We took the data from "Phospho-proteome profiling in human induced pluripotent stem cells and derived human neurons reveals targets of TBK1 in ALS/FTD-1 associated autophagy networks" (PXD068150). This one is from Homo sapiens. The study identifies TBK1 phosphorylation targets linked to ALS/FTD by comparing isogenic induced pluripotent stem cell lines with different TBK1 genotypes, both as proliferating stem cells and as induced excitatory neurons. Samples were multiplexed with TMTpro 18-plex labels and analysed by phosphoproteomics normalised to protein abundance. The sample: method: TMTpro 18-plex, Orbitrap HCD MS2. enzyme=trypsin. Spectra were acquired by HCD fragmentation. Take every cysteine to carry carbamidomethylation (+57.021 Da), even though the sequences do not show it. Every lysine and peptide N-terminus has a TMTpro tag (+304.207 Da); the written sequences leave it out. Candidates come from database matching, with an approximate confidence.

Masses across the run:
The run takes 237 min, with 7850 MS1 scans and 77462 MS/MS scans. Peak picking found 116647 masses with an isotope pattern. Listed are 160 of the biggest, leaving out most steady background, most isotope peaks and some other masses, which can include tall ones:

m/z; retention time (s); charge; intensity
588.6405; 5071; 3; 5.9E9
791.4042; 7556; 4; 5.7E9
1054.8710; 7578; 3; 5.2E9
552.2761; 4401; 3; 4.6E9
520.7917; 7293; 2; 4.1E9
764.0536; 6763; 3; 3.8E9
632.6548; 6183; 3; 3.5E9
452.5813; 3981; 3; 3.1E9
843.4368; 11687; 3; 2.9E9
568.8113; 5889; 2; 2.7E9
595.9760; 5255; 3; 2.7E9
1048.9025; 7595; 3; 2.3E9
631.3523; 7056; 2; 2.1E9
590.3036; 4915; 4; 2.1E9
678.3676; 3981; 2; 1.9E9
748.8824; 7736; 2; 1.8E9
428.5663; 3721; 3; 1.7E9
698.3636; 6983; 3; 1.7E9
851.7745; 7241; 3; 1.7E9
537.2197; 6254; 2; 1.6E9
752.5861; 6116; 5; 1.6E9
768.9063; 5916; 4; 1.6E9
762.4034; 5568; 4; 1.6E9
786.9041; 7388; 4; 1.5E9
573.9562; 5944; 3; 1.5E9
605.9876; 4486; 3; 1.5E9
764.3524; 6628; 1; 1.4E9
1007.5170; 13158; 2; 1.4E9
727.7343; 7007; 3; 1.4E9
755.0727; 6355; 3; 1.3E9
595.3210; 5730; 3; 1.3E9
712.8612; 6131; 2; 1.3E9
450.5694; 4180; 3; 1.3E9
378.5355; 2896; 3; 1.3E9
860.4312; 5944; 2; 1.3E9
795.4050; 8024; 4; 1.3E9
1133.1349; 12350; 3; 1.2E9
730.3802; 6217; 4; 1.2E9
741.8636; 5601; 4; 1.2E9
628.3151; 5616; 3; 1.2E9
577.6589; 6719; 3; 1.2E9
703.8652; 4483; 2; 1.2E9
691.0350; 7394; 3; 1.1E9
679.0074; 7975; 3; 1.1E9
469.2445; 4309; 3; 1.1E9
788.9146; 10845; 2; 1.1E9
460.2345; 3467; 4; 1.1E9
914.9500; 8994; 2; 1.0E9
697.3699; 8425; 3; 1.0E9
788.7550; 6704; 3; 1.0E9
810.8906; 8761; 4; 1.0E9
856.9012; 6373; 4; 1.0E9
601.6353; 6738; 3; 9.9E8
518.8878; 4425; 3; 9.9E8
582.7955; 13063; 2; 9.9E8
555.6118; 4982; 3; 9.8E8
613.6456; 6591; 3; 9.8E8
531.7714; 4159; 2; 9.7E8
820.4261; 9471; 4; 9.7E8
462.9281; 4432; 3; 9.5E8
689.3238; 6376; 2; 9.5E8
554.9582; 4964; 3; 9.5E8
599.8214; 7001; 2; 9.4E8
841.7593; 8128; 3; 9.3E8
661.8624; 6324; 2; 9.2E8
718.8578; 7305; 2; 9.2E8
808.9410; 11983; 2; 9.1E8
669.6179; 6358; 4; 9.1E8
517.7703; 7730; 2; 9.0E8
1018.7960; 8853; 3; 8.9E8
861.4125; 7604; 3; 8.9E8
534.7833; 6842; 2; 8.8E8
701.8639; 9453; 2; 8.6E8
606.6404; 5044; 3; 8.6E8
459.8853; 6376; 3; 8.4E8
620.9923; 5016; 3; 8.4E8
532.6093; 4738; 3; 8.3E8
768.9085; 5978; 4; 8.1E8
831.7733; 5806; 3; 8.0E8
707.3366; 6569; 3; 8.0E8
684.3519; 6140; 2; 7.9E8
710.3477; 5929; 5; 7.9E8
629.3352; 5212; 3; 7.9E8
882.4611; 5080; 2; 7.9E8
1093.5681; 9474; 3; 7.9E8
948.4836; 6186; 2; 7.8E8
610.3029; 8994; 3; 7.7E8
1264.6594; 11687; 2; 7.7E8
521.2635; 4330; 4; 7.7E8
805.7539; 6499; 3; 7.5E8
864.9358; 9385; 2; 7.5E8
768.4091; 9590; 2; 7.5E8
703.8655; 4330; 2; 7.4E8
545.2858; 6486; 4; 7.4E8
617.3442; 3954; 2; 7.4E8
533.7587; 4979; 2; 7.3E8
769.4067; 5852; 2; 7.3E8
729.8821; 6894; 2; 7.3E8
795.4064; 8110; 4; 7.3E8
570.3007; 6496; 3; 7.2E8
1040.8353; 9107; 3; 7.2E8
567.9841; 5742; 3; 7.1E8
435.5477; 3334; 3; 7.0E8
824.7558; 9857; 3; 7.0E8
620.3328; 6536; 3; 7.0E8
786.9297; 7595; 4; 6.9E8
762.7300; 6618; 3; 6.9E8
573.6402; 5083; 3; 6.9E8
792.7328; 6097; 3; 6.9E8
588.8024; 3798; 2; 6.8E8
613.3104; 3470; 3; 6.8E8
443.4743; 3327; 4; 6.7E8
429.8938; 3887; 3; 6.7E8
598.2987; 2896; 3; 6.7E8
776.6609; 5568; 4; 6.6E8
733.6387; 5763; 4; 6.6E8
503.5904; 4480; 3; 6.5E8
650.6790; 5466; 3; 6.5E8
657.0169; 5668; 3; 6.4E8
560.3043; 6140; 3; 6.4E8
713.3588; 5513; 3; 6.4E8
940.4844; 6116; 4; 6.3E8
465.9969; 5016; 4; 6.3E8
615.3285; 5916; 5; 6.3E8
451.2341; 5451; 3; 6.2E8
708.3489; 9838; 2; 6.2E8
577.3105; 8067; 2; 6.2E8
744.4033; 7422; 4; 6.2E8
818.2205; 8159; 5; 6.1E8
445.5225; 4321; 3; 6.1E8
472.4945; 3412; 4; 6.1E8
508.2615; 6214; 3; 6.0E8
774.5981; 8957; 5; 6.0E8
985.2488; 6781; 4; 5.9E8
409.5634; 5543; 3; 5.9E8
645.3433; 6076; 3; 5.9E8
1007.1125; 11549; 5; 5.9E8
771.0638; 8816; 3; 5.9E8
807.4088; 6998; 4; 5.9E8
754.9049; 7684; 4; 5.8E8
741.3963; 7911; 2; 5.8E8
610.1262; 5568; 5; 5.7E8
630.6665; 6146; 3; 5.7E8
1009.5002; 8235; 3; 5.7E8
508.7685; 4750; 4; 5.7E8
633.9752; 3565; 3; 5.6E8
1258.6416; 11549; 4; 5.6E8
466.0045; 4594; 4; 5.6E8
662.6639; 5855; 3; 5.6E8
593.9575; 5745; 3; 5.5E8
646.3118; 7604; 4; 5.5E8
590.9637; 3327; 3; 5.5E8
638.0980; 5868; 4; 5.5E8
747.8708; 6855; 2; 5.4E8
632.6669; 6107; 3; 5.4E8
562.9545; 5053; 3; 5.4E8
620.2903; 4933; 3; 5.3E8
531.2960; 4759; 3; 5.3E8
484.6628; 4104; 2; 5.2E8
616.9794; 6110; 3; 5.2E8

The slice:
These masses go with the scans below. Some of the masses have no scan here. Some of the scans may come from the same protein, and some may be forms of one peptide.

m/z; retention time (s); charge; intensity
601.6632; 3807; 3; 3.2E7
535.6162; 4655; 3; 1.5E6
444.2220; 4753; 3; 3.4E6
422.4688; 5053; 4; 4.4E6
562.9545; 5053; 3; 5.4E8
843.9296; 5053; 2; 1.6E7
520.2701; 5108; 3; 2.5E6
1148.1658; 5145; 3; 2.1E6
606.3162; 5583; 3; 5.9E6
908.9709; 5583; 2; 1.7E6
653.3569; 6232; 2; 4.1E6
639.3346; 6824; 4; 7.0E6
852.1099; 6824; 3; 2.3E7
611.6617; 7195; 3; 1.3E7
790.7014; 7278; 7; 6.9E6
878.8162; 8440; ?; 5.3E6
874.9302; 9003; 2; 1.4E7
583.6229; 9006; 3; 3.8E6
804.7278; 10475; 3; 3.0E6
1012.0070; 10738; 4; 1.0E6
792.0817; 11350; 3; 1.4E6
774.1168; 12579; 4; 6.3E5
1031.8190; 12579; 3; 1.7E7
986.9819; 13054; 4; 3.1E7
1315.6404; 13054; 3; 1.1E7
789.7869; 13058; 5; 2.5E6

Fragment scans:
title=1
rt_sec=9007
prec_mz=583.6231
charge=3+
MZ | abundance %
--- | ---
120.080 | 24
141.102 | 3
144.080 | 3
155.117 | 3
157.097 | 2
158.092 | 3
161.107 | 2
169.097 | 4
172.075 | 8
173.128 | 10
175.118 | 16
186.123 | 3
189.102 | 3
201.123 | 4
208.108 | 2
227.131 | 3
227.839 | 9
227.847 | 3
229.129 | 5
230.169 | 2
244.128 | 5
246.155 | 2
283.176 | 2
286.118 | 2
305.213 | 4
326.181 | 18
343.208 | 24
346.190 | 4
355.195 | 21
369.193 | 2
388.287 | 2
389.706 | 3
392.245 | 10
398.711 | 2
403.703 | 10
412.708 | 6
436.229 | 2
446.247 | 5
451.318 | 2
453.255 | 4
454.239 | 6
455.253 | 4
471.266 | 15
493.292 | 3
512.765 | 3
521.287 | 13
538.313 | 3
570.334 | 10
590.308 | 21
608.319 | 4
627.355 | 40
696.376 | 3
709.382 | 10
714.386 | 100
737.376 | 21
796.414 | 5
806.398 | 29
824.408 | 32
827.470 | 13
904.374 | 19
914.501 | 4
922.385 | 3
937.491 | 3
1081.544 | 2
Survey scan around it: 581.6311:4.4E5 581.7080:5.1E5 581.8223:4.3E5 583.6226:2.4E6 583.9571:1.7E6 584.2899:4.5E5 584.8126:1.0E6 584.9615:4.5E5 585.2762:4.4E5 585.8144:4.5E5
Ranking:
* SES(+79.97)FSISGVQPAR [0.99]
From: TRAF2 and NCK-interacting protein kinase (TNIK, Q9UKE5)
Ions assigned: 120.08 imm F, 141.10 int. PA-CO, 157.10 int. GV, 158.09 y1-NH3, 169.10 int. PA, 173.13 int. SI-CO, 175.12 y1, 201.12 int. SI, 229.13 y2-NH3, 244.13 int. SGV, 246.16 y2, 305.21 intact tag, 326.18 y3-NH3, 343.21 y3, 392.25 b1, 453.26 y4-H2O, 454.24 y4-NH3, 471.27 y4, 493.29 a2, 521.29 b2, 570.33 y5, 590.31 b3-H3PO4, 627.36 y6, 696.38 y7-H2O, 714.39 y7, 737.38 b4-H3PO4, 824.41 b5-H3PO4, 827.47 y8, 904.37 b5-H2O, 914.50 y9, 922.39 b5, 937.49 b6-H3PO4, 1081.54 b8-H3PO4

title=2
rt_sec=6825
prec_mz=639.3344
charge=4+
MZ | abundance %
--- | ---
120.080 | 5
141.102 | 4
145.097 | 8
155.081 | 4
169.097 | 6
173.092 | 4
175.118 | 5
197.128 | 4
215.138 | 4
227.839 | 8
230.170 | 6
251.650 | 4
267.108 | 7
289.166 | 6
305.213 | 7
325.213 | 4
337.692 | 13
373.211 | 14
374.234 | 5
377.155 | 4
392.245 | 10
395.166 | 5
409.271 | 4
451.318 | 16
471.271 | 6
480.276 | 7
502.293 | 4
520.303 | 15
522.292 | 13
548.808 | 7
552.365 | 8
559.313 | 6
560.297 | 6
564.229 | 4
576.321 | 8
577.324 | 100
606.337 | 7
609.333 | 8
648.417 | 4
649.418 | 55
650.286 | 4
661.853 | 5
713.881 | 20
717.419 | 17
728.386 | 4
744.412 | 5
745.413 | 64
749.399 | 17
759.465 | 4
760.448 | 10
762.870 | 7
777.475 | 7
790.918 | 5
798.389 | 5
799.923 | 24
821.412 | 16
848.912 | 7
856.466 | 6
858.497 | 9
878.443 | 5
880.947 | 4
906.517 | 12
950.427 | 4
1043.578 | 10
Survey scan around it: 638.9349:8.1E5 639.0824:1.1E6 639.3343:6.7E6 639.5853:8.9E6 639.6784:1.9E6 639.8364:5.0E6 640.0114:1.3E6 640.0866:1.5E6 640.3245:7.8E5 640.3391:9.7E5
Ranking:
* SQGPALTASQS(+79.97)VHEQPTK [0.80]
* SQGPALTAS(+79.97)QSVHEQPTK [0.15]
From: TRAF2 and NCK-interacting protein kinase (TNIK, Q9UKE5)
Ions assigned (first sequence): 141.10 int. PA-CO, 145.10 int. TA-CO, 155.08 int. GP, 169.10 int. PA, 173.09 int. TA, 197.13 int. LT-H2O, 215.14 int. LT, 267.11 int. HE, 305.21 intact tag, 325.21 y3^2+, 377.16 int. HEQ-H2O, 392.25 b1, 395.17 int. HEQ, 451.32 y1, 502.29 b2-H2O, 520.30 b2, 522.29 y6^2+, 552.37 y2, 559.31 b3-H2O, 560.30 b3-NH3, 577.32 b3, 606.34 y8-H3PO4^2+, 649.42 y3, 713.88 y10-H3PO4^2+, 717.42 a5, 728.39 b5-NH3, 745.41 b5, 749.40 y11-H3PO4^2+, 759.47 y4-H2O, 760.45 y4-NH3, 762.87 y10^2+, 777.48 y4, 798.39 y11^2+, 799.92 y12-H3PO4^2+, 848.91 y12^2+, 856.47 y13-H3PO4^2+, 858.50 b6, 906.52 y5, 1043.58 y6

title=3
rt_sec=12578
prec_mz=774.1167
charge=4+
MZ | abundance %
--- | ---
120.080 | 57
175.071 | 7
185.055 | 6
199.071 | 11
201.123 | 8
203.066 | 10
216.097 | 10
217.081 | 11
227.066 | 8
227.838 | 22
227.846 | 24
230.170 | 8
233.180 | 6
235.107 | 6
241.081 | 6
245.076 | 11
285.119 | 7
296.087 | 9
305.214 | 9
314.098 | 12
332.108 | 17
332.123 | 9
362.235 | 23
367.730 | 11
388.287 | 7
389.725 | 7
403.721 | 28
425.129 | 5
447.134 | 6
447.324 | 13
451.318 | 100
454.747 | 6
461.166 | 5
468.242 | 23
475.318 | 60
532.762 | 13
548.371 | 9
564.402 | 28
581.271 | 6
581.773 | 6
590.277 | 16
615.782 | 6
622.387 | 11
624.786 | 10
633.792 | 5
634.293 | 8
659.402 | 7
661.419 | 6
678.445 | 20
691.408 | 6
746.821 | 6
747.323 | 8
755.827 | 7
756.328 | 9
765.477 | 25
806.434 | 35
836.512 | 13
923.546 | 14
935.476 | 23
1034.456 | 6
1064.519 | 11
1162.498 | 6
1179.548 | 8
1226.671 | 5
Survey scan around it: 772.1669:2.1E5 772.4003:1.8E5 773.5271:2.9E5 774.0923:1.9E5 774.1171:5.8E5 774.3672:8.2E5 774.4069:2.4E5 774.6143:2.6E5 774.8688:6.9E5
Ranking:
* GLFS(+79.97)DEEDSEDLFSSQSASNLK [0.99]
From: WASH complex subunit 2C (WASHC2C, Q9Y4E1)
Ions assigned: 120.08 imm F, 175.07 int. SS, 185.06 int. DS-H2O, 199.07 int. SE-H2O, 203.07 int. DS, 216.10 int. SQ, 217.08 int. SE, 227.07 int. DE-H2O, 235.11 int. FS, 245.08 int. DE, 305.21 intact tag, 314.10 int. EDS-H2O, 332.11 int. EDS, 362.24 b1, 447.13 int. DSED, 447.32 a2, 451.32 y1, 475.32 b2, 564.40 y2, 622.39 b3, 661.42 y3-NH3, 678.45 y3, 691.41 b4-H3PO4, 765.48 y4, 806.43 b5-H3PO4, 836.51 y5, 923.55 y6, 935.48 b6-H3PO4, 1064.52 b7-H3PO4, 1162.50 b7, 1179.55 b8-H3PO4

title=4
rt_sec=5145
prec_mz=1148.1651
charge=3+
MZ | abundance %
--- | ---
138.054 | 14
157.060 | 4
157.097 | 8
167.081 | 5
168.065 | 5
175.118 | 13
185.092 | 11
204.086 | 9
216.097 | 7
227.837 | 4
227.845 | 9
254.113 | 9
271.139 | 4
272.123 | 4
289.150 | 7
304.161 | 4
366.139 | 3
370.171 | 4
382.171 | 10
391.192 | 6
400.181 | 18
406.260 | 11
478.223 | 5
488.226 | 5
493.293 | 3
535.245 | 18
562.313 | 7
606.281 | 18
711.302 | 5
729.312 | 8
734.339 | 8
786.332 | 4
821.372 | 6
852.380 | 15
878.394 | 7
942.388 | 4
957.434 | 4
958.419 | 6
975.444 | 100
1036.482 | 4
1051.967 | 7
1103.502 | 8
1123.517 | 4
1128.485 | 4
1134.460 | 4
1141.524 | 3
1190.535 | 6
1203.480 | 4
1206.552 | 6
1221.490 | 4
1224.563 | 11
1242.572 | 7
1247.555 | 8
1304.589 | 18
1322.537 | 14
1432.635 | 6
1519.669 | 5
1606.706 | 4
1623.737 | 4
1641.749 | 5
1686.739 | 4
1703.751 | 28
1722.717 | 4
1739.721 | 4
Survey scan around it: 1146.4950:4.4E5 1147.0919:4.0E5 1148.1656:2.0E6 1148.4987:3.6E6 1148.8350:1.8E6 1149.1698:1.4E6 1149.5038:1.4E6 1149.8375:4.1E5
Ranking:
* TSS(+79.97)GSSSSSSTPSSQPSSQGGSQPGSQAGSSER [0.75]
* TSSGS(+79.97)SSSSSTPSSQPSSQGGSQPGSQAGSSER [0.05]
* TSSGSSS(+79.97)SSSTPSSQPSSQGGSQPGSQAGSSER [0.05]
* something else [0.15]
From: TRAF2 and NCK-interacting protein kinase (TNIK, Q9UKE5)
Ions assigned (first sequence): 157.10 int. PS-CO, 167.08 int. PS-H2O, 175.12 y1, 185.09 int. PS, 216.10 int. SQ, 254.11 int. PSS-H2O, 272.12 int. PSS, 304.16 y2, 370.17 int. GSQP, 391.19 y3, 400.18 int. PSSQ, 406.26 b1, 478.22 y4, 488.23 y10^2+, 493.29 b2, 535.25 y5, 562.31 b3-H3PO4, 606.28 y6, 734.34 y7, 786.33 b5-H2O, 821.37 y8, 852.38 y18^2+, 878.39 y9, 957.43 y10-H2O, 958.42 y10-NH3, 975.44 y10, 1051.97 y22^2+, 1103.50 y11, 1134.46 b9-H2O, 1141.52 b10-H3PO4, 1190.54 y12, 1221.49 b10-H2O, 1242.57 b11-H3PO4, 1247.56 y13, 1304.59 y14, 1322.54 b11-H2O, 1432.64 y15, 1519.67 y16, 1606.71 y17, 1641.75 b15-H3PO4, 1686.74 y18-NH3, 1703.75 y18, 1739.72 b15

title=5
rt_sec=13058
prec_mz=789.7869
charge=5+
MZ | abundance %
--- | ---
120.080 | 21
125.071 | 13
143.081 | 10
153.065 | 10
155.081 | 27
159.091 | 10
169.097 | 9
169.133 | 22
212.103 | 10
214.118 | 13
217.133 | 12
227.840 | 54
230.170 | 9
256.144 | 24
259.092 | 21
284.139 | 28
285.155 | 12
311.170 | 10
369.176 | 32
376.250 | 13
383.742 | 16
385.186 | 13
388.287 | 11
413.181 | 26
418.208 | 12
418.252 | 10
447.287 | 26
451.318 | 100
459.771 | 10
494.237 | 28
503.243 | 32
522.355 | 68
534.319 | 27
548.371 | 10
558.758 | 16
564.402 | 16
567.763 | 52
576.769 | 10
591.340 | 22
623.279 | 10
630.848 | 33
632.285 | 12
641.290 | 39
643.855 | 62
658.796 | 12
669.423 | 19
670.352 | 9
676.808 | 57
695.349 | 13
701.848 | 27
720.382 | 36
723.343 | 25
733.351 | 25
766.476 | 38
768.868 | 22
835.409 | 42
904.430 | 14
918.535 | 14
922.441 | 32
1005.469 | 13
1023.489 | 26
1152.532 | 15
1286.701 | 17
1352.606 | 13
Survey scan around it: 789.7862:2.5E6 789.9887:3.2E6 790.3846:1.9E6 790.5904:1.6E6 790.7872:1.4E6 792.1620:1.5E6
Ranking:
* AASGEDSTEEALAAAAAPWEGGPVPGVDTS(+79.97)PFAK [0.85]
* something else [0.15]
From: WASH complex subunit 2C (WASHC2C, Q9Y4E1)
Ions assigned: 120.08 imm F, 159.09 imm W, 212.10 int. GGP, 214.12 int. AAA, 285.16 int. AAAA, 311.17 int. AAAP, 369.18 int. PGVD, 376.25 b1, 383.74 y4^2+, 413.18 int. PWE, 418.25 y5-H3PO4^2+, 447.29 b2, 451.32 y1, 522.36 y2, 534.32 b3, 591.34 b4, 669.42 y3, 701.85 y10^2+, 720.38 b5, 766.48 y4, 835.41 b6, 904.43 b7-H2O, 922.44 b7, 1005.47 b8-H2O, 1023.49 b8, 1152.53 b9, 1352.61 b11

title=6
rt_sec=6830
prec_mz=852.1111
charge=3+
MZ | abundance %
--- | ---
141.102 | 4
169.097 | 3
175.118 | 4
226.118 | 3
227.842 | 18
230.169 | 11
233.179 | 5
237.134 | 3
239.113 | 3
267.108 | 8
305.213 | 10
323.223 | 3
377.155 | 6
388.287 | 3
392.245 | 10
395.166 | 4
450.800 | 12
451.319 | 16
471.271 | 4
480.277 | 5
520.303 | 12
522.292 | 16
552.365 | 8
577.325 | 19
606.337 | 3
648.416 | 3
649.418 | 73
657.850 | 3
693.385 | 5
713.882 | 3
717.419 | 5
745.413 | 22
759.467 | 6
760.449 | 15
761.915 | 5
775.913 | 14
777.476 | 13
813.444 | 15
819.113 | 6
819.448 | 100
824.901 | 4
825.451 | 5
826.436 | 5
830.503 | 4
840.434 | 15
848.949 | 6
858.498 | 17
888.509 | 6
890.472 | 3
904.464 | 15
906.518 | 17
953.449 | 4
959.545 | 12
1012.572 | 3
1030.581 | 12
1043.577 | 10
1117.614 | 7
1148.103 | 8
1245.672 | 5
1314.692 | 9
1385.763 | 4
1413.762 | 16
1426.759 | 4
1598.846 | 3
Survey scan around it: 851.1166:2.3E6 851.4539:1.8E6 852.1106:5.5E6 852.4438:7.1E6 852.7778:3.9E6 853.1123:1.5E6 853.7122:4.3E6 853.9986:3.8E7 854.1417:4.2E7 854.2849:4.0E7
Ranking:
* SQGPALTASQS(+79.97)VHEQPTK [0.99]
From: TRAF2 and NCK-interacting protein kinase (TNIK, Q9UKE5)
Ions assigned: 141.10 int. PA-CO, 169.10 int. PA, 226.12 int. QP, 237.13 int. VH, 239.11 int. HE-CO, 267.11 int. HE, 305.21 intact tag, 377.16 int. HEQ-H2O, 392.25 b1, 395.17 int. HEQ, 451.32 y1, 520.30 b2, 522.29 y6^2+, 552.37 y2, 577.33 b3, 606.34 y8-H3PO4^2+, 649.42 y3, 713.88 y10-H3PO4^2+, 717.42 a5, 745.41 b5, 759.47 y4-H2O, 760.45 y4-NH3, 775.91 b13-H3PO4^2+, 777.48 y4, 819.45 prec-H3PO4^3+, 824.90 b13^2+, 830.50 a6, 840.43 b14-H3PO4^2+, 858.50 b6, 888.51 y5-H2O, 904.46 b15-H3PO4^2+, 906.52 y5, 953.45 b15^2+, 959.55 b7, 1012.57 b8-H2O, 1030.58 b8, 1043.58 y6, 1117.61 b9, 1245.67 b10, 1314.69 b11-H3PO4, 1413.76 b12-H3PO4, 1426.76 y10-H3PO4, 1598.85 y12-H3PO4

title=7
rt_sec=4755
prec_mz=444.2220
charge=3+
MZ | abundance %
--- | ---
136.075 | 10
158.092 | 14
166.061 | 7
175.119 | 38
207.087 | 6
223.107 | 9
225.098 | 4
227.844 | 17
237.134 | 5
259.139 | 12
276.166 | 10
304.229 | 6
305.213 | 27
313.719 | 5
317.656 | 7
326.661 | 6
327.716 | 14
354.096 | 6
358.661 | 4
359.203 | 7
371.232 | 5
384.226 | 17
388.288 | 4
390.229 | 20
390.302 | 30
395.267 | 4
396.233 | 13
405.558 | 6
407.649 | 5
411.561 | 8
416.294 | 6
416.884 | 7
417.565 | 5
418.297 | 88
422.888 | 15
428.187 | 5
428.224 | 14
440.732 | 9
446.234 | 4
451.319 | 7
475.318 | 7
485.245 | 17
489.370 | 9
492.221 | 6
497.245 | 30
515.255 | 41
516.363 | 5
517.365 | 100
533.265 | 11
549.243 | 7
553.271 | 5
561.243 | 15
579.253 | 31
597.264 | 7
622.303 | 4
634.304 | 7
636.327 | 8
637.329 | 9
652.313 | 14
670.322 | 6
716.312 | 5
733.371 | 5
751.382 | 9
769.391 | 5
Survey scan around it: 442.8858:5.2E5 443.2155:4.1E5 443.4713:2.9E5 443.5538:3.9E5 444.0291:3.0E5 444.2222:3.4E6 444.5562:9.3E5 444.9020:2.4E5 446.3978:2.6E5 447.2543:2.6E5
Ranking:
* IVHSS(+79.97)M(+15.99)TR [0.85]
* IVHS(+79.97)SM(+15.99)TR [0.10]
From: Serine/threonine-protein phosphatase PGAM5, mitochondrial (PGAM5, Q96HS1)
Ions assigned (first sequence): 158.09 y1-NH3, 175.12 y1, 207.09 int. HS-H2O, 225.10 int. HS, 237.13 int. VH, 259.14 y2-NH3, 276.17 y2, 305.21 intact tag, 327.72 b3^2+, 358.66 y6-H3PO4^2+, 359.20 y3-CH4SO, 371.23 b4^2+, 390.30 a1, 407.65 y6^2+, 411.56 prec-H3PO4^3+, 418.30 b1, 422.89 prec-CH4SO^3+, 489.37 a2, 492.22 y4-H3PO4, 517.37 b2, 579.25 y5-H3PO4, 716.31 y6-H3PO4

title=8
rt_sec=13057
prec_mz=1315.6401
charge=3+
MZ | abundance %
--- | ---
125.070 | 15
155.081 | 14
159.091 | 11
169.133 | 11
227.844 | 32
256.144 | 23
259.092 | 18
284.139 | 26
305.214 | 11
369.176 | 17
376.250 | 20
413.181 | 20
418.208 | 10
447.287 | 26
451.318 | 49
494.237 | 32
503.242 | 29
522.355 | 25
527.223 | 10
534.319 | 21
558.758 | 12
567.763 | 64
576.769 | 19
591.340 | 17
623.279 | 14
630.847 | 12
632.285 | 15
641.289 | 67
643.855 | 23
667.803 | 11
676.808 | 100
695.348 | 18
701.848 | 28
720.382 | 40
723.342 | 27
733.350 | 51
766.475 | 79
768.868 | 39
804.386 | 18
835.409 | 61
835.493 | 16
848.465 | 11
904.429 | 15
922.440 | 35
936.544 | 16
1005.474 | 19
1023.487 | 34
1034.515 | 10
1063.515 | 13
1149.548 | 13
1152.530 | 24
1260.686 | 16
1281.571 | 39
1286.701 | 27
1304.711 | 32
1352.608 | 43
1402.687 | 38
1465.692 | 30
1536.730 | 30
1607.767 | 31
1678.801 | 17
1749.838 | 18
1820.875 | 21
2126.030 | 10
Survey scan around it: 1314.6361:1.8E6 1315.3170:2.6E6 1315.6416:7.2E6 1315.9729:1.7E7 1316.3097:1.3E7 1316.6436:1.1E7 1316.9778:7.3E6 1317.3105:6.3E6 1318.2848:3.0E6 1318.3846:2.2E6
The same neutral mass as scan 5, at another charge and at about the same time. The peaks in common include scan 5's b7, b8, b9, b11, y1, y2, y4 and y10^2+.
Ranking:
* AASGEDSTEEALAAAAAPWEGGPVPGVDTS(+79.97)PFAK [0.98]
From: WASH complex subunit 2C (WASHC2C, Q9Y4E1)
Ions assigned: 155.08 int. GP, 159.09 imm W, 256.14 int. PW-CO, 259.09 int. EE, 284.14 int. PW, 305.21 intact tag, 369.18 int. PGVD, 376.25 b1, 413.18 int. PWE, 447.29 b2, 451.32 y1, 522.36 y2, 527.22 int. PWEGG, 534.32 b3, 591.34 b4, 701.85 y10^2+, 720.38 b5, 766.48 y4, 835.41 b6, 835.49 y5-H3PO4, 904.43 b7-H2O, 922.44 b7, 936.54 y6-H3PO4, 1005.47 b8-H2O, 1023.49 b8, 1034.52 y6, 1149.55 y7, 1152.53 b9, 1281.57 b10, 1304.71 y10-H3PO4, 1352.61 b11, 1402.69 y10, 1465.69 b12, 1536.73 b13, 1607.77 b14, 1678.80 b15, 1749.84 b16, 1820.88 b17

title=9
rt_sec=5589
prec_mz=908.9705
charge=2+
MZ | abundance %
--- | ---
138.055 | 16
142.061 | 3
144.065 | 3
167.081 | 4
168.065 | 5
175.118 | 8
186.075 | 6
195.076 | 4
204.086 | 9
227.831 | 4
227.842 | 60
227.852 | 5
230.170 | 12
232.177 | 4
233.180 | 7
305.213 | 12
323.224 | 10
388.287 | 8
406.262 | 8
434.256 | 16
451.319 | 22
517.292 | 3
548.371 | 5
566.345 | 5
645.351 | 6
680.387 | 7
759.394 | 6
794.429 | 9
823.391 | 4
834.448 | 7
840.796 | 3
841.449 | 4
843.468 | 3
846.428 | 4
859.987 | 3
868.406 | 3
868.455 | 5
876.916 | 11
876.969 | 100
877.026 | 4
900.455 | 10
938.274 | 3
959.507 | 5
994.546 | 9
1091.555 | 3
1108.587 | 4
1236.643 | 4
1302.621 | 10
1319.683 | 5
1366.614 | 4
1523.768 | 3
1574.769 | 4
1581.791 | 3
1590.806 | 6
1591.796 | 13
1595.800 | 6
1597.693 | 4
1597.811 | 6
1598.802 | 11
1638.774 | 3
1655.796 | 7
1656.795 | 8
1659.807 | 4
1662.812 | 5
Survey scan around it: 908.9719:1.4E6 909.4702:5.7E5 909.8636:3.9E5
Ranking:
* EM(+15.99)QNSLNNDK [0.99]
From: Breast cancer type 2 susceptibility protein (BRCA2, P51587)
Ions assigned: 305.21 intact tag, 406.26 a1, 434.26 b1, 451.32 y1, 517.29 b2-CH4SO, 566.35 y2, 645.35 b3-CH4SO, 680.39 y3, 759.39 b4-CH4SO, 794.43 y4, 823.39 b4, 846.43 b5-CH4SO, 876.97 prec-CH4SO^2+, 900.46 prec-NH3^2+, 959.51 b6-CH4SO, 994.55 y6, 1091.56 y7-NH3, 1108.59 y7, 1236.64 y8, 1302.62 b9-CH4SO, 1319.68 y9-CH4SO, 1366.61 b9

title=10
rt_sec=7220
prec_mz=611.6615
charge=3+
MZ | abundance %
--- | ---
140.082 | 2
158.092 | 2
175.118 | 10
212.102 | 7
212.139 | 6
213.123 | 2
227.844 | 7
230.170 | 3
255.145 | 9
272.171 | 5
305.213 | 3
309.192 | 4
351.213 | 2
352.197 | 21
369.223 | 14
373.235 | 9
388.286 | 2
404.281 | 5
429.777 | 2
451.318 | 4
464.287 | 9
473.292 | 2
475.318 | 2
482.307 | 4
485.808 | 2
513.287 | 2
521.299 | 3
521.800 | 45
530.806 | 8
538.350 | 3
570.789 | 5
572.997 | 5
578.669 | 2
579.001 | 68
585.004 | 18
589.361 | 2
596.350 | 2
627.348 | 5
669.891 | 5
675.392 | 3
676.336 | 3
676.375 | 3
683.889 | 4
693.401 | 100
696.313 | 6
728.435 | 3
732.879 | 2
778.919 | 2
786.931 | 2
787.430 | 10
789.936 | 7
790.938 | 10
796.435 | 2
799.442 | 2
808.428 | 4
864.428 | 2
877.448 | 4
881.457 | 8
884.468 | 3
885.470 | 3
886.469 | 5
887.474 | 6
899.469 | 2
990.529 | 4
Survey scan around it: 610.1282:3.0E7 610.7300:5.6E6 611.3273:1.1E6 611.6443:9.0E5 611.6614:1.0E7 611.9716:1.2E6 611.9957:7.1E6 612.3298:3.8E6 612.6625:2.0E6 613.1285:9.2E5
Ranking:
* VANRIS(+79.97)DPNLPPR [0.99]
From: TRAF2 and NCK-interacting protein kinase (TNIK, Q9UKE5)
Ions assigned: 158.09 y1-NH3, 175.12 y1, 212.10 int. PN, 255.15 y2-NH3, 272.17 y2, 305.21 intact tag, 351.21 y3-H2O, 352.20 y3-NH3, 369.22 y3, 373.24 b4^2+, 404.28 b1, 429.78 b5^2+, 464.29 b6-H3PO4^2+, 475.32 b2, 482.31 y4, 521.80 b7-H3PO4^2+, 570.79 b7^2+, 579.00 prec-H3PO4^3+, 589.36 b3, 596.35 y5, 627.35 b9-H3PO4^2+, 676.34 b9^2+, 676.38 y6-NH3, 683.89 b10-H3PO4^2+, 693.40 y6, 728.44 b4-NH3, 732.88 b10^2+, 808.43 y7, 877.45 y8-H3PO4, 990.53 y9-H3PO4

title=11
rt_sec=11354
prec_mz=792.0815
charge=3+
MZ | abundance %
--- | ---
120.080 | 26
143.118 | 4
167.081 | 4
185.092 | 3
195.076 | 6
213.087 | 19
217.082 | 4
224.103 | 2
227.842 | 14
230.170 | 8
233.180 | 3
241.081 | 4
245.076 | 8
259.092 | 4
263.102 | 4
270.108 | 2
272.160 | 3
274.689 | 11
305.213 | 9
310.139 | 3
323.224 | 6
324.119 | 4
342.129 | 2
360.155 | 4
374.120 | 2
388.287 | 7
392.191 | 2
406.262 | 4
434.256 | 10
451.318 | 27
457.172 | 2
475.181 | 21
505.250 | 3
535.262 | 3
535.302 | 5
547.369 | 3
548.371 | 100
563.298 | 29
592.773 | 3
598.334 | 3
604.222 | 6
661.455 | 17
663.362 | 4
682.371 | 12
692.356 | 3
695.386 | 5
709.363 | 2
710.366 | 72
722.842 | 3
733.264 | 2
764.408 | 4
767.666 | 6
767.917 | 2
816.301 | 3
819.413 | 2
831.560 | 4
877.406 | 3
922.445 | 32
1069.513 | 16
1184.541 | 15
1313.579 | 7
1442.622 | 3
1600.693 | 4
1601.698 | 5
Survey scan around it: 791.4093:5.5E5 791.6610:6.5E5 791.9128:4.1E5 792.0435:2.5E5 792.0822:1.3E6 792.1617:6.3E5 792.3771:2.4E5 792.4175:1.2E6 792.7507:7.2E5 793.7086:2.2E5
Ranking:
* EEFPDFDEETGILPK [0.99]
From: ATP-dependent RNA helicase DHX8 (DHX8, Q14562)
Ions assigned: 120.08 imm F, 185.09 int. PD-CO, 213.09 int. PD, 217.08 int. DE-CO, 241.08 int. EE-H2O, 245.08 int. DE, 259.09 int. EE, 263.10 int. DF, 272.16 int. TGI, 274.69 y2^2+, 305.21 intact tag, 360.16 int. FPD, 374.12 int. DEE, 406.26 a1, 434.26 b1, 451.32 y1, 475.18 int. PDFD, 535.30 a2, 548.37 y2, 563.30 b2, 604.22 int. PDFDE, 661.46 y3, 682.37 a3, 692.36 b3-H2O, 710.37 b3, 733.26 int. PDFDEE, 831.56 y5, 922.45 b5, 1069.51 b6, 1184.54 b7, 1313.58 b8, 1442.62 b9, 1600.69 b11, 1601.70 b11 isotope

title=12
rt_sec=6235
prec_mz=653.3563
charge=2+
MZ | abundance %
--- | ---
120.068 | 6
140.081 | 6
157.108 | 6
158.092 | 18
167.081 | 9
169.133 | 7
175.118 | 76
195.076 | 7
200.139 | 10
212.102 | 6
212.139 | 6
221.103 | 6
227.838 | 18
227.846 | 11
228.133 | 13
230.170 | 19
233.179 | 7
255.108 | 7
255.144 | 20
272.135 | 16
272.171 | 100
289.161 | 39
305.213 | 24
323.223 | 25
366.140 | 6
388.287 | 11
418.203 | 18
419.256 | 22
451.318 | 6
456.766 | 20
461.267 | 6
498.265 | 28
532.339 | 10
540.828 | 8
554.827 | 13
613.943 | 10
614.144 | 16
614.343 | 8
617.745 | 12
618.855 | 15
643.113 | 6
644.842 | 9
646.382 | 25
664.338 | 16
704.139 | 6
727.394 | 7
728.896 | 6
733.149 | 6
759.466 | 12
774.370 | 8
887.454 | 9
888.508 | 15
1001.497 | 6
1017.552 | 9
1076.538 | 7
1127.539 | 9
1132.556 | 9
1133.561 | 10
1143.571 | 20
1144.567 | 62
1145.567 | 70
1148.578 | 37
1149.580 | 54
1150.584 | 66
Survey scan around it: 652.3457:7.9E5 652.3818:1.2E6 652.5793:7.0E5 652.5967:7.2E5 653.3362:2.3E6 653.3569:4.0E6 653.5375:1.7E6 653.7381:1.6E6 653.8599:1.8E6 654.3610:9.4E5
Ranking:
* NINLEENR [0.99]
From: Breast cancer type 2 susceptibility protein (BRCA2, P51587)
Ions assigned: 157.11 y1-H2O, 158.09 y1-NH3, 175.12 y1, 272.14 y2-NH3, 289.16 y2, 305.21 intact tag, 418.20 y3, 419.26 b1, 532.34 b2, 644.84 prec-NH3^2+, 646.38 b3, 759.47 b4, 774.37 y6, 887.45 y7, 888.51 b5, 1017.55 b6

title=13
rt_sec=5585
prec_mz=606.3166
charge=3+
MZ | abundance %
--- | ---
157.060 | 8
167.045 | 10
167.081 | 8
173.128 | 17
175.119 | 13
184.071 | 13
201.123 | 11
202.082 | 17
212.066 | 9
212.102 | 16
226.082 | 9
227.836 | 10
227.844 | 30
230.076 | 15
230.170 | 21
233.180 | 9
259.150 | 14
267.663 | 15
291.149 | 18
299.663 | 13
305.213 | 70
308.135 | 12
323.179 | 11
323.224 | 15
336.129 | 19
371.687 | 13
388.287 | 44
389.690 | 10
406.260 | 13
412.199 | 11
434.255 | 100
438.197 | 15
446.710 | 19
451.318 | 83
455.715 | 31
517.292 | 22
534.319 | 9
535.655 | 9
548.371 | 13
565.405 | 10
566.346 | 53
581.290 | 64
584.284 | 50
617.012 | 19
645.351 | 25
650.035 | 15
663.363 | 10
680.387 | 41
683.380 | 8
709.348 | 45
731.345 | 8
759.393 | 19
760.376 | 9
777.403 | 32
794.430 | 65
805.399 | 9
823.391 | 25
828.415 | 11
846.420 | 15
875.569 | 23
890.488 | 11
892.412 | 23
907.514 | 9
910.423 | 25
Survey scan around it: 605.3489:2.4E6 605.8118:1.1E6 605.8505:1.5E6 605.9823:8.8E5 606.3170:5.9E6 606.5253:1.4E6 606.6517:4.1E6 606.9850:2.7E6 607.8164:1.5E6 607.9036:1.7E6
Same neutral mass as scan 9, at another charge and at about the same time. Shared peaks include that scan's b1, b4, y1, y2, y3 and y4.
Ranking:
* EM(+15.99)QNSLNNDK [0.99]
From: Breast cancer type 2 susceptibility protein (BRCA2, P51587)
Ions assigned: 173.13 int. SL-CO, 184.07 int. NS-H2O, 201.12 int. SL, 202.08 int. NS, 230.08 int. ND, 305.21 intact tag, 406.26 a1, 434.26 b1, 451.32 y1, 517.29 b2-CH4SO, 566.35 y2, 581.29 b2, 645.35 b3-CH4SO, 663.36 y3-NH3, 680.39 y3, 709.35 b3, 759.39 b4-CH4SO, 777.40 y4-NH3, 794.43 y4, 823.39 b4, 846.42 b5-CH4SO, 890.49 y5-NH3, 892.41 b5-H2O, 907.51 y5, 910.42 b5

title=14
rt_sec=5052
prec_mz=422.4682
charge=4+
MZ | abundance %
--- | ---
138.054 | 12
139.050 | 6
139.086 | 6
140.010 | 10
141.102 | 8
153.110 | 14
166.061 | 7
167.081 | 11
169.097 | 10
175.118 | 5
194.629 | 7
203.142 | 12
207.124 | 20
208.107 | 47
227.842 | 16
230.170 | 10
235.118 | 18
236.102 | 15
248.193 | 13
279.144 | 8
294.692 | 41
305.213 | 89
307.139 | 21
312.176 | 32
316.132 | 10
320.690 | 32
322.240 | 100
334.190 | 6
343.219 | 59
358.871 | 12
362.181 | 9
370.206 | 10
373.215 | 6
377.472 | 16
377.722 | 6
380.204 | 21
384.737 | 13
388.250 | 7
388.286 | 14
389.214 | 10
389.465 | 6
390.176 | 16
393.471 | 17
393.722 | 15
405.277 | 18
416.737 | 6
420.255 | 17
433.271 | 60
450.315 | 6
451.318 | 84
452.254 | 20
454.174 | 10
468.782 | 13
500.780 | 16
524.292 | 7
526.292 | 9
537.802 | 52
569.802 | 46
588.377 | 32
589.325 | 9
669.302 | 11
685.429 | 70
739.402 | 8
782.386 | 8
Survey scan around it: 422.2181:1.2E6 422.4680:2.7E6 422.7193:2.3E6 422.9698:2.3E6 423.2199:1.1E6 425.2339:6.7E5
Ranking:
* QSS(+79.97)PAM(+15.99)PHK [0.55]
* QS(+79.97)SPAM(+15.99)PHK [0.45]
From: TRAF2 and NCK-interacting protein kinase (TNIK, Q9UKE5)
Ions assigned (first sequence): 294.69 y2^2+, 305.21 intact tag, 316.13 int. PAM(+15.99), 334.19 y6^3+, 343.22 y3^2+, 384.74 y4-CH4SO^2+, 405.28 a1, 416.74 y4^2+, 420.26 y5-CH4SO^2+, 433.27 b1, 451.32 y1, 452.25 y5^2+, 468.78 y6-CH4SO^2+, 500.78 y6^2+, 588.38 y2, 589.33 b3-H3PO4, 685.43 y3

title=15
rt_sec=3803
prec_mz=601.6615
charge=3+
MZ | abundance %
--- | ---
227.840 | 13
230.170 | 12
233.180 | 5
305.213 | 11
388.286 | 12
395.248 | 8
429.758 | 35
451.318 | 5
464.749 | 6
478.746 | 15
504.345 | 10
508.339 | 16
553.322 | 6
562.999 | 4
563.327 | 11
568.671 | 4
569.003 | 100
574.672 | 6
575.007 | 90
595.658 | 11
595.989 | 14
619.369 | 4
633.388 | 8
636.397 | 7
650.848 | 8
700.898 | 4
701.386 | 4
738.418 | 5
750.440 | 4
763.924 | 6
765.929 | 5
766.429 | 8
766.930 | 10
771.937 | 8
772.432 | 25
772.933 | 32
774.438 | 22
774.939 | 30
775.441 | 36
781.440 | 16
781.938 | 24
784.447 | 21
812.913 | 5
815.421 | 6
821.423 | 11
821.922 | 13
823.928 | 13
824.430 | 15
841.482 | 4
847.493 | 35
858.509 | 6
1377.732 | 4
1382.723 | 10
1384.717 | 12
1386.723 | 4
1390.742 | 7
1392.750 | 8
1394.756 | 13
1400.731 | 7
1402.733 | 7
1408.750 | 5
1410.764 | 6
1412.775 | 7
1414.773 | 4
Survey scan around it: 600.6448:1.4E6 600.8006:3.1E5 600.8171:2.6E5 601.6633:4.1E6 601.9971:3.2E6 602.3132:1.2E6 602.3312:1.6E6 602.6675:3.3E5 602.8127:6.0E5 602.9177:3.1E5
Ranking: unidentified

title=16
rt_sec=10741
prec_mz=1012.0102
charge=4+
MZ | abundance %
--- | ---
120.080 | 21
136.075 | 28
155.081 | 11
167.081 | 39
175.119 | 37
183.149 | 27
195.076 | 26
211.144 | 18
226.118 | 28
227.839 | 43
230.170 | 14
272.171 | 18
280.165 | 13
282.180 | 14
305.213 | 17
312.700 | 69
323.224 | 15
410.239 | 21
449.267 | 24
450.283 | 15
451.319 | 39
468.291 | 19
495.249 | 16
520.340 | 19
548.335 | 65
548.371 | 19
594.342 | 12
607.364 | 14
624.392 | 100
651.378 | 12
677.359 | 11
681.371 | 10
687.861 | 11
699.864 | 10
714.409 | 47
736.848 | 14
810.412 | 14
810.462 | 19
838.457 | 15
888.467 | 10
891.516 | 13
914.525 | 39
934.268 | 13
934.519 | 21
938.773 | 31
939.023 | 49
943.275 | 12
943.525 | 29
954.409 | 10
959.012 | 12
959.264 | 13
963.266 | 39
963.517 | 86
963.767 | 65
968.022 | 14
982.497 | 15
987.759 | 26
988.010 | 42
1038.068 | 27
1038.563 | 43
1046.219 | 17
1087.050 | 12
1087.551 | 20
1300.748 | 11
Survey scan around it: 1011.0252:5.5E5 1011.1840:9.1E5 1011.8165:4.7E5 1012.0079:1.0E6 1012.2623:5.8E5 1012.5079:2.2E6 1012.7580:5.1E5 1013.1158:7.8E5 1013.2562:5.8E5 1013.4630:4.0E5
Ranking:
* GSVPS(+79.97)PSPRPQALDATQVPS(+79.97)PLPLAQPST(+79.97)PPVRR [0.65]
* GSVPS(+79.97)PSPRPQALDATQVPS(+79.97)PLPLAQPS(+79.97)TPPVRR [0.10]
* something else [0.25]
From: Mediator of RNA polymerase II transcription subunit 26 (MED26, O95402), if the peptide is right
Ions assigned (first sequence): 175.12 y1, 282.18 int. PLA, 305.21 intact tag, 312.70 y5^2+, 410.24 int. PQAL, 449.27 b2, 450.28 int. PPVR, 495.25 y8^2+, 520.34 a3, 548.34 b3, 607.36 y5-NH3, 624.39 y5, 699.86 y12^2+, 714.41 b5-H3PO4, 838.46 b14-H3PO4^2+, 891.52 y8-H3PO4, 1038.07 b18-H3PO4^2+, 1038.56 b18-H3PO4^2+ isotope, 1087.05 b18^2+, 1087.55 b18^2+ isotope, 1300.75 y12-H3PO4

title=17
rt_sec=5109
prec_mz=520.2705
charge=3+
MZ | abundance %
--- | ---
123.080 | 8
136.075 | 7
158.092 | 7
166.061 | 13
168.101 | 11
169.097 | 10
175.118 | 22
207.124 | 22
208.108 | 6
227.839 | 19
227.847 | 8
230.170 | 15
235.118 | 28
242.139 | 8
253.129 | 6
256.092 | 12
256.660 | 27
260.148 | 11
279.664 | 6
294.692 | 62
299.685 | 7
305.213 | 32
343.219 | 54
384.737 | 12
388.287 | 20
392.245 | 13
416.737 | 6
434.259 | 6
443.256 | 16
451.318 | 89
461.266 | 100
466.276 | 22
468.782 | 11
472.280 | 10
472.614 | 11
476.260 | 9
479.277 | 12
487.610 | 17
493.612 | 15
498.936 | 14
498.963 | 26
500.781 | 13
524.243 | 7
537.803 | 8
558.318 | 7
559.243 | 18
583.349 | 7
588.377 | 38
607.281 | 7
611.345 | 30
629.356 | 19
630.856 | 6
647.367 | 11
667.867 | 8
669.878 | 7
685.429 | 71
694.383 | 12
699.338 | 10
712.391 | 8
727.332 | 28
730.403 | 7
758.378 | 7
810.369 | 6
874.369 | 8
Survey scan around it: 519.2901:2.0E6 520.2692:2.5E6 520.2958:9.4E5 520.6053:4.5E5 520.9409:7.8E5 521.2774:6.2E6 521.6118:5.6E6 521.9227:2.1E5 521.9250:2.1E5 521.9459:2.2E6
Ranking:
* SS(+79.97)PAM(+15.99)PHK [0.99]
From: TRAF2 and NCK-interacting protein kinase (TNIK, Q9UKE5)
Ions assigned: 169.10 int. PA, 207.12 int. PH-CO, 235.12 int. PH, 294.69 y2^2+, 305.21 intact tag, 343.22 y3^2+, 384.74 y4-CH4SO^2+, 392.25 b1, 416.74 y4^2+, 451.32 y1, 461.27 b2-H3PO4, 468.78 y6-CH4SO^2+, 487.61 prec-H3PO4^3+, 498.94 prec-CH4SO^3+, 500.78 y6^2+, 558.32 b3-H3PO4, 559.24 b2, 588.38 y2, 629.36 b4-H3PO4, 685.43 y3, 699.34 a4, 727.33 b4, 810.37 b5-CH4SO, 874.37 b5

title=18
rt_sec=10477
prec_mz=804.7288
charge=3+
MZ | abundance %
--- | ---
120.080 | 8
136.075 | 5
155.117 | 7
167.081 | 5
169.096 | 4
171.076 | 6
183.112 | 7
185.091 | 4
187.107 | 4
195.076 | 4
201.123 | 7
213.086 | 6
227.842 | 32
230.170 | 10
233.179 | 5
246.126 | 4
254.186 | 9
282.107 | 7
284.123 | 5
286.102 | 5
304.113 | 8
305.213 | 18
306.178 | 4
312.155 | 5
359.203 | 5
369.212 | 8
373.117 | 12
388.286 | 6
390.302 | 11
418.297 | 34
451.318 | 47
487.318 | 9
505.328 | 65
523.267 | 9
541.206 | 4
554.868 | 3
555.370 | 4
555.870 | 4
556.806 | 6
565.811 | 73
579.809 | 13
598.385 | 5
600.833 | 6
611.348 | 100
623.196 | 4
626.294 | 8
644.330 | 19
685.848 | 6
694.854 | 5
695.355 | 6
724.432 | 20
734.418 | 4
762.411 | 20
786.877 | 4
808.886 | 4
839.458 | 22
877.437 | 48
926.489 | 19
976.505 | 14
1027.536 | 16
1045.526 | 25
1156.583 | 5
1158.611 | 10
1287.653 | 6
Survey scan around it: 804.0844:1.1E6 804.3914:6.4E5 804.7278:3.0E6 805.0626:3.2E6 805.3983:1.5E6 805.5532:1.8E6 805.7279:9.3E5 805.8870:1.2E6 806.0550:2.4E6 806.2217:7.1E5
Ranking:
* ISPCDVS(+79.97)LETSDICK [0.99]
From: Breast cancer type 2 susceptibility protein (BRCA2, P51587)
Ions assigned: 167.08 int. SP-H2O, 185.09 int. SP, 286.10 int. TSD-H2O, 304.11 int. TSD, 305.21 intact tag, 306.18 y2^2+, 373.12 int. PCD, 390.30 a1, 418.30 b1, 451.32 y1, 487.32 b2-H2O, 505.33 b2, 611.35 y2, 724.43 y3, 734.42 a4, 762.41 b4, 839.46 y4, 877.44 b5, 926.49 y5, 976.51 b6, 1027.54 y6, 1045.53 b7-H3PO4, 1156.58 y7, 1158.61 b8-H3PO4, 1287.65 b9-H3PO4

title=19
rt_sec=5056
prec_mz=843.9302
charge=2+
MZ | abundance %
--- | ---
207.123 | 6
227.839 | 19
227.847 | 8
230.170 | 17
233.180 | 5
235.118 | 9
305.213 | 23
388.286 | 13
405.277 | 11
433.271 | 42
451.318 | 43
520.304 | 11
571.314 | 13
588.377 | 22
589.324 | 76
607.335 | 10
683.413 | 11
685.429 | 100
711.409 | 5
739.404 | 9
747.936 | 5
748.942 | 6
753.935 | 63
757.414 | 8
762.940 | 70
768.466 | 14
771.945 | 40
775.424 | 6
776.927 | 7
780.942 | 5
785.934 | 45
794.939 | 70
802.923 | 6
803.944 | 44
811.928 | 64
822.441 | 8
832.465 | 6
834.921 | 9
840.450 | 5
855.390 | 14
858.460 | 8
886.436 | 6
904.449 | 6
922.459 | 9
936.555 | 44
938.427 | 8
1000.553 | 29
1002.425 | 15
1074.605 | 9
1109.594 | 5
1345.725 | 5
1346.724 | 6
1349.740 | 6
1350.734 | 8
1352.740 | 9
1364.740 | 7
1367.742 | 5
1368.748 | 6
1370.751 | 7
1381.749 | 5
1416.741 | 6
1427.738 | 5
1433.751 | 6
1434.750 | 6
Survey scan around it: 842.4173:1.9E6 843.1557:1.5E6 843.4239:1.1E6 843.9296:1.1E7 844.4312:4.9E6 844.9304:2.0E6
Against scan 17, the neutral mass is about 128.06 Da heavier. Shared peaks include scan 17's y1, y2 and y3. Moved by the same mass: scan 17's b1 to 520.30 (b2 here), b4 to 855.39 (b5 here), b5 to 1002.43 (b6 here).
Ranking:
* QSS(+79.97)PAM(+15.99)PHK [0.98]
From: TRAF2 and NCK-interacting protein kinase (TNIK, Q9UKE5)
Ions assigned: 305.21 intact tag, 405.28 a1, 433.27 b1, 451.32 y1, 520.30 b2, 588.38 y2, 589.32 b3-H3PO4, 685.43 y3, 757.41 b5-H3PO4, 768.47 y4-CH4SO, 794.94 prec-H3PO4^2+, 811.93 prec-CH4SO^2+, 832.47 y4, 834.92 prec-H2O^2+, 855.39 b5, 904.45 b6-H3PO4, 936.56 y6-CH4SO, 938.43 b6-CH4SO, 1000.55 y6, 1002.43 b6

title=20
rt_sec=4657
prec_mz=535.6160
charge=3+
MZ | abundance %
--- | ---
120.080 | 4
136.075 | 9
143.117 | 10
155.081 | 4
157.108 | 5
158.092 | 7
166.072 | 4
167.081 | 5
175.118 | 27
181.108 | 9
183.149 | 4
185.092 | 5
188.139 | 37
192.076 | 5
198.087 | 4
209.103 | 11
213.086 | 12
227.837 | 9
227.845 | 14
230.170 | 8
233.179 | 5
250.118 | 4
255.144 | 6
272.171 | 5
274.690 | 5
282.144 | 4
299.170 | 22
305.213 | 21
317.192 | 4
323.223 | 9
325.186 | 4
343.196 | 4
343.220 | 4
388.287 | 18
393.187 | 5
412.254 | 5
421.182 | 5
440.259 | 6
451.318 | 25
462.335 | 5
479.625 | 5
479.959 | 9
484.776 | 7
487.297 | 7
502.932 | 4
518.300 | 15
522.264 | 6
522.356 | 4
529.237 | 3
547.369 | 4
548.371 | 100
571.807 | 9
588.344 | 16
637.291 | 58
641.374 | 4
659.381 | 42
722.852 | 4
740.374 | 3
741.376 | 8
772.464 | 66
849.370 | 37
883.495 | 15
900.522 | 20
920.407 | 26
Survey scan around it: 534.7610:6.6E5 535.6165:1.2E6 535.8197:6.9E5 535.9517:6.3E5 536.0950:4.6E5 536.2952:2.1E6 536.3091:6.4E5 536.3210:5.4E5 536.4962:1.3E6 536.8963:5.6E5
Ranking:
* GCDPDAHPK [0.99]
From: WASH complex subunit 2C (WASHC2C, Q9Y4E1)
Ions assigned: 274.69 y2^2+, 305.21 intact tag, 343.22 y3^2+, 421.18 int. PDAH, 451.32 y1, 484.78 y6^2+, 522.26 b2, 529.24 b7^2+, 548.37 y2, 637.29 b3, 849.37 b5, 920.41 b6

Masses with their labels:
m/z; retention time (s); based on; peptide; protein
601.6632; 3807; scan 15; no label; -
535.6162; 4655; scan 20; GCDPDAHPK; WASHC2C
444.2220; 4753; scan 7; IVHSS(+79.97)M(+15.99)TR (site uncertain); PGAM5
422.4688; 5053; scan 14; QSS(+79.97)PAM(+15.99)PHK (site uncertain); TNIK
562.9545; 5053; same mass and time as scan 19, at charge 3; QSS(+79.97)PAM(+15.99)PHK; TNIK
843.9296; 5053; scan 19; QSS(+79.97)PAM(+15.99)PHK; TNIK
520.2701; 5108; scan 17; SS(+79.97)PAM(+15.99)PHK; TNIK
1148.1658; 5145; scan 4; TSS(+79.97)GSSSSSSTPSSQPSSQGGSQPGSQAGSSER (site uncertain); TNIK
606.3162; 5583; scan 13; EM(+15.99)QNSLNNDK; BRCA2
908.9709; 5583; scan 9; EM(+15.99)QNSLNNDK; BRCA2
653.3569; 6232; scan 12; NINLEENR; BRCA2
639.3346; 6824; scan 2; SQGPALTASQS(+79.97)VHEQPTK (site uncertain); TNIK
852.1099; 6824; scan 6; SQGPALTASQS(+79.97)VHEQPTK; TNIK
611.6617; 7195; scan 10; VANRIS(+79.97)DPNLPPR; TNIK
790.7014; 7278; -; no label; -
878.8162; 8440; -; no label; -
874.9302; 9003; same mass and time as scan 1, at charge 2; SES(+79.97)FSISGVQPAR; TNIK
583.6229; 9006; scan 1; SES(+79.97)FSISGVQPAR; TNIK
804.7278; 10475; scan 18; ISPCDVS(+79.97)LETSDICK; BRCA2
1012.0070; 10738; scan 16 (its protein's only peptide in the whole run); GSVPS(+79.97)PSPRPQALDATQVPS(+79.97)PLPLAQPST(+79.97)PPVRR (uncertain); MED26, if the peptide is right (rests on one peptide)
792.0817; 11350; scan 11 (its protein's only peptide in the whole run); EEFPDFDEETGILPK; DHX8 (rests on one peptide)
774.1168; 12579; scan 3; GLFS(+79.97)DEEDSEDLFSSQSASNLK; WASHC2C
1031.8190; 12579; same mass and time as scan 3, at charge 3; GLFS(+79.97)DEEDSEDLFSSQSASNLK; WASHC2C
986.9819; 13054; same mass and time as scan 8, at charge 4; AASGEDSTEEALAAAAAPWEGGPVPGVDTS(+79.97)PFAK; WASHC2C
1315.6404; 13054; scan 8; AASGEDSTEEALAAAAAPWEGGPVPGVDTS(+79.97)PFAK; WASHC2C
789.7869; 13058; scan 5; AASGEDSTEEALAAAAAPWEGGPVPGVDTS(+79.97)PFAK; WASHC2C

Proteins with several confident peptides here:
- Scans 1, 2, 4, 6, 10, 14, 17 and 19: 6 peptides of TRAF2 and NCK-interacting protein kinase (TNIK, Q9UKE5). These scans cover residues 546-580, 600-617 and 725-757 of its 1360 residues.
- Scans 3, 5, 8 and 20: 3 peptides of WASH complex subunit 2C (WASHC2C, Q9Y4E1). These scans cover residues 536-557, 827-835 and 1085-1118 of its 1341 residues.
- Scans 9, 12, 13 and 18: 3 peptides of Breast cancer type 2 susceptibility protein (BRCA2, P51587). These scans cover residues 1593-1602, 1945-1959 and 2425-2432 of its 3418 residues.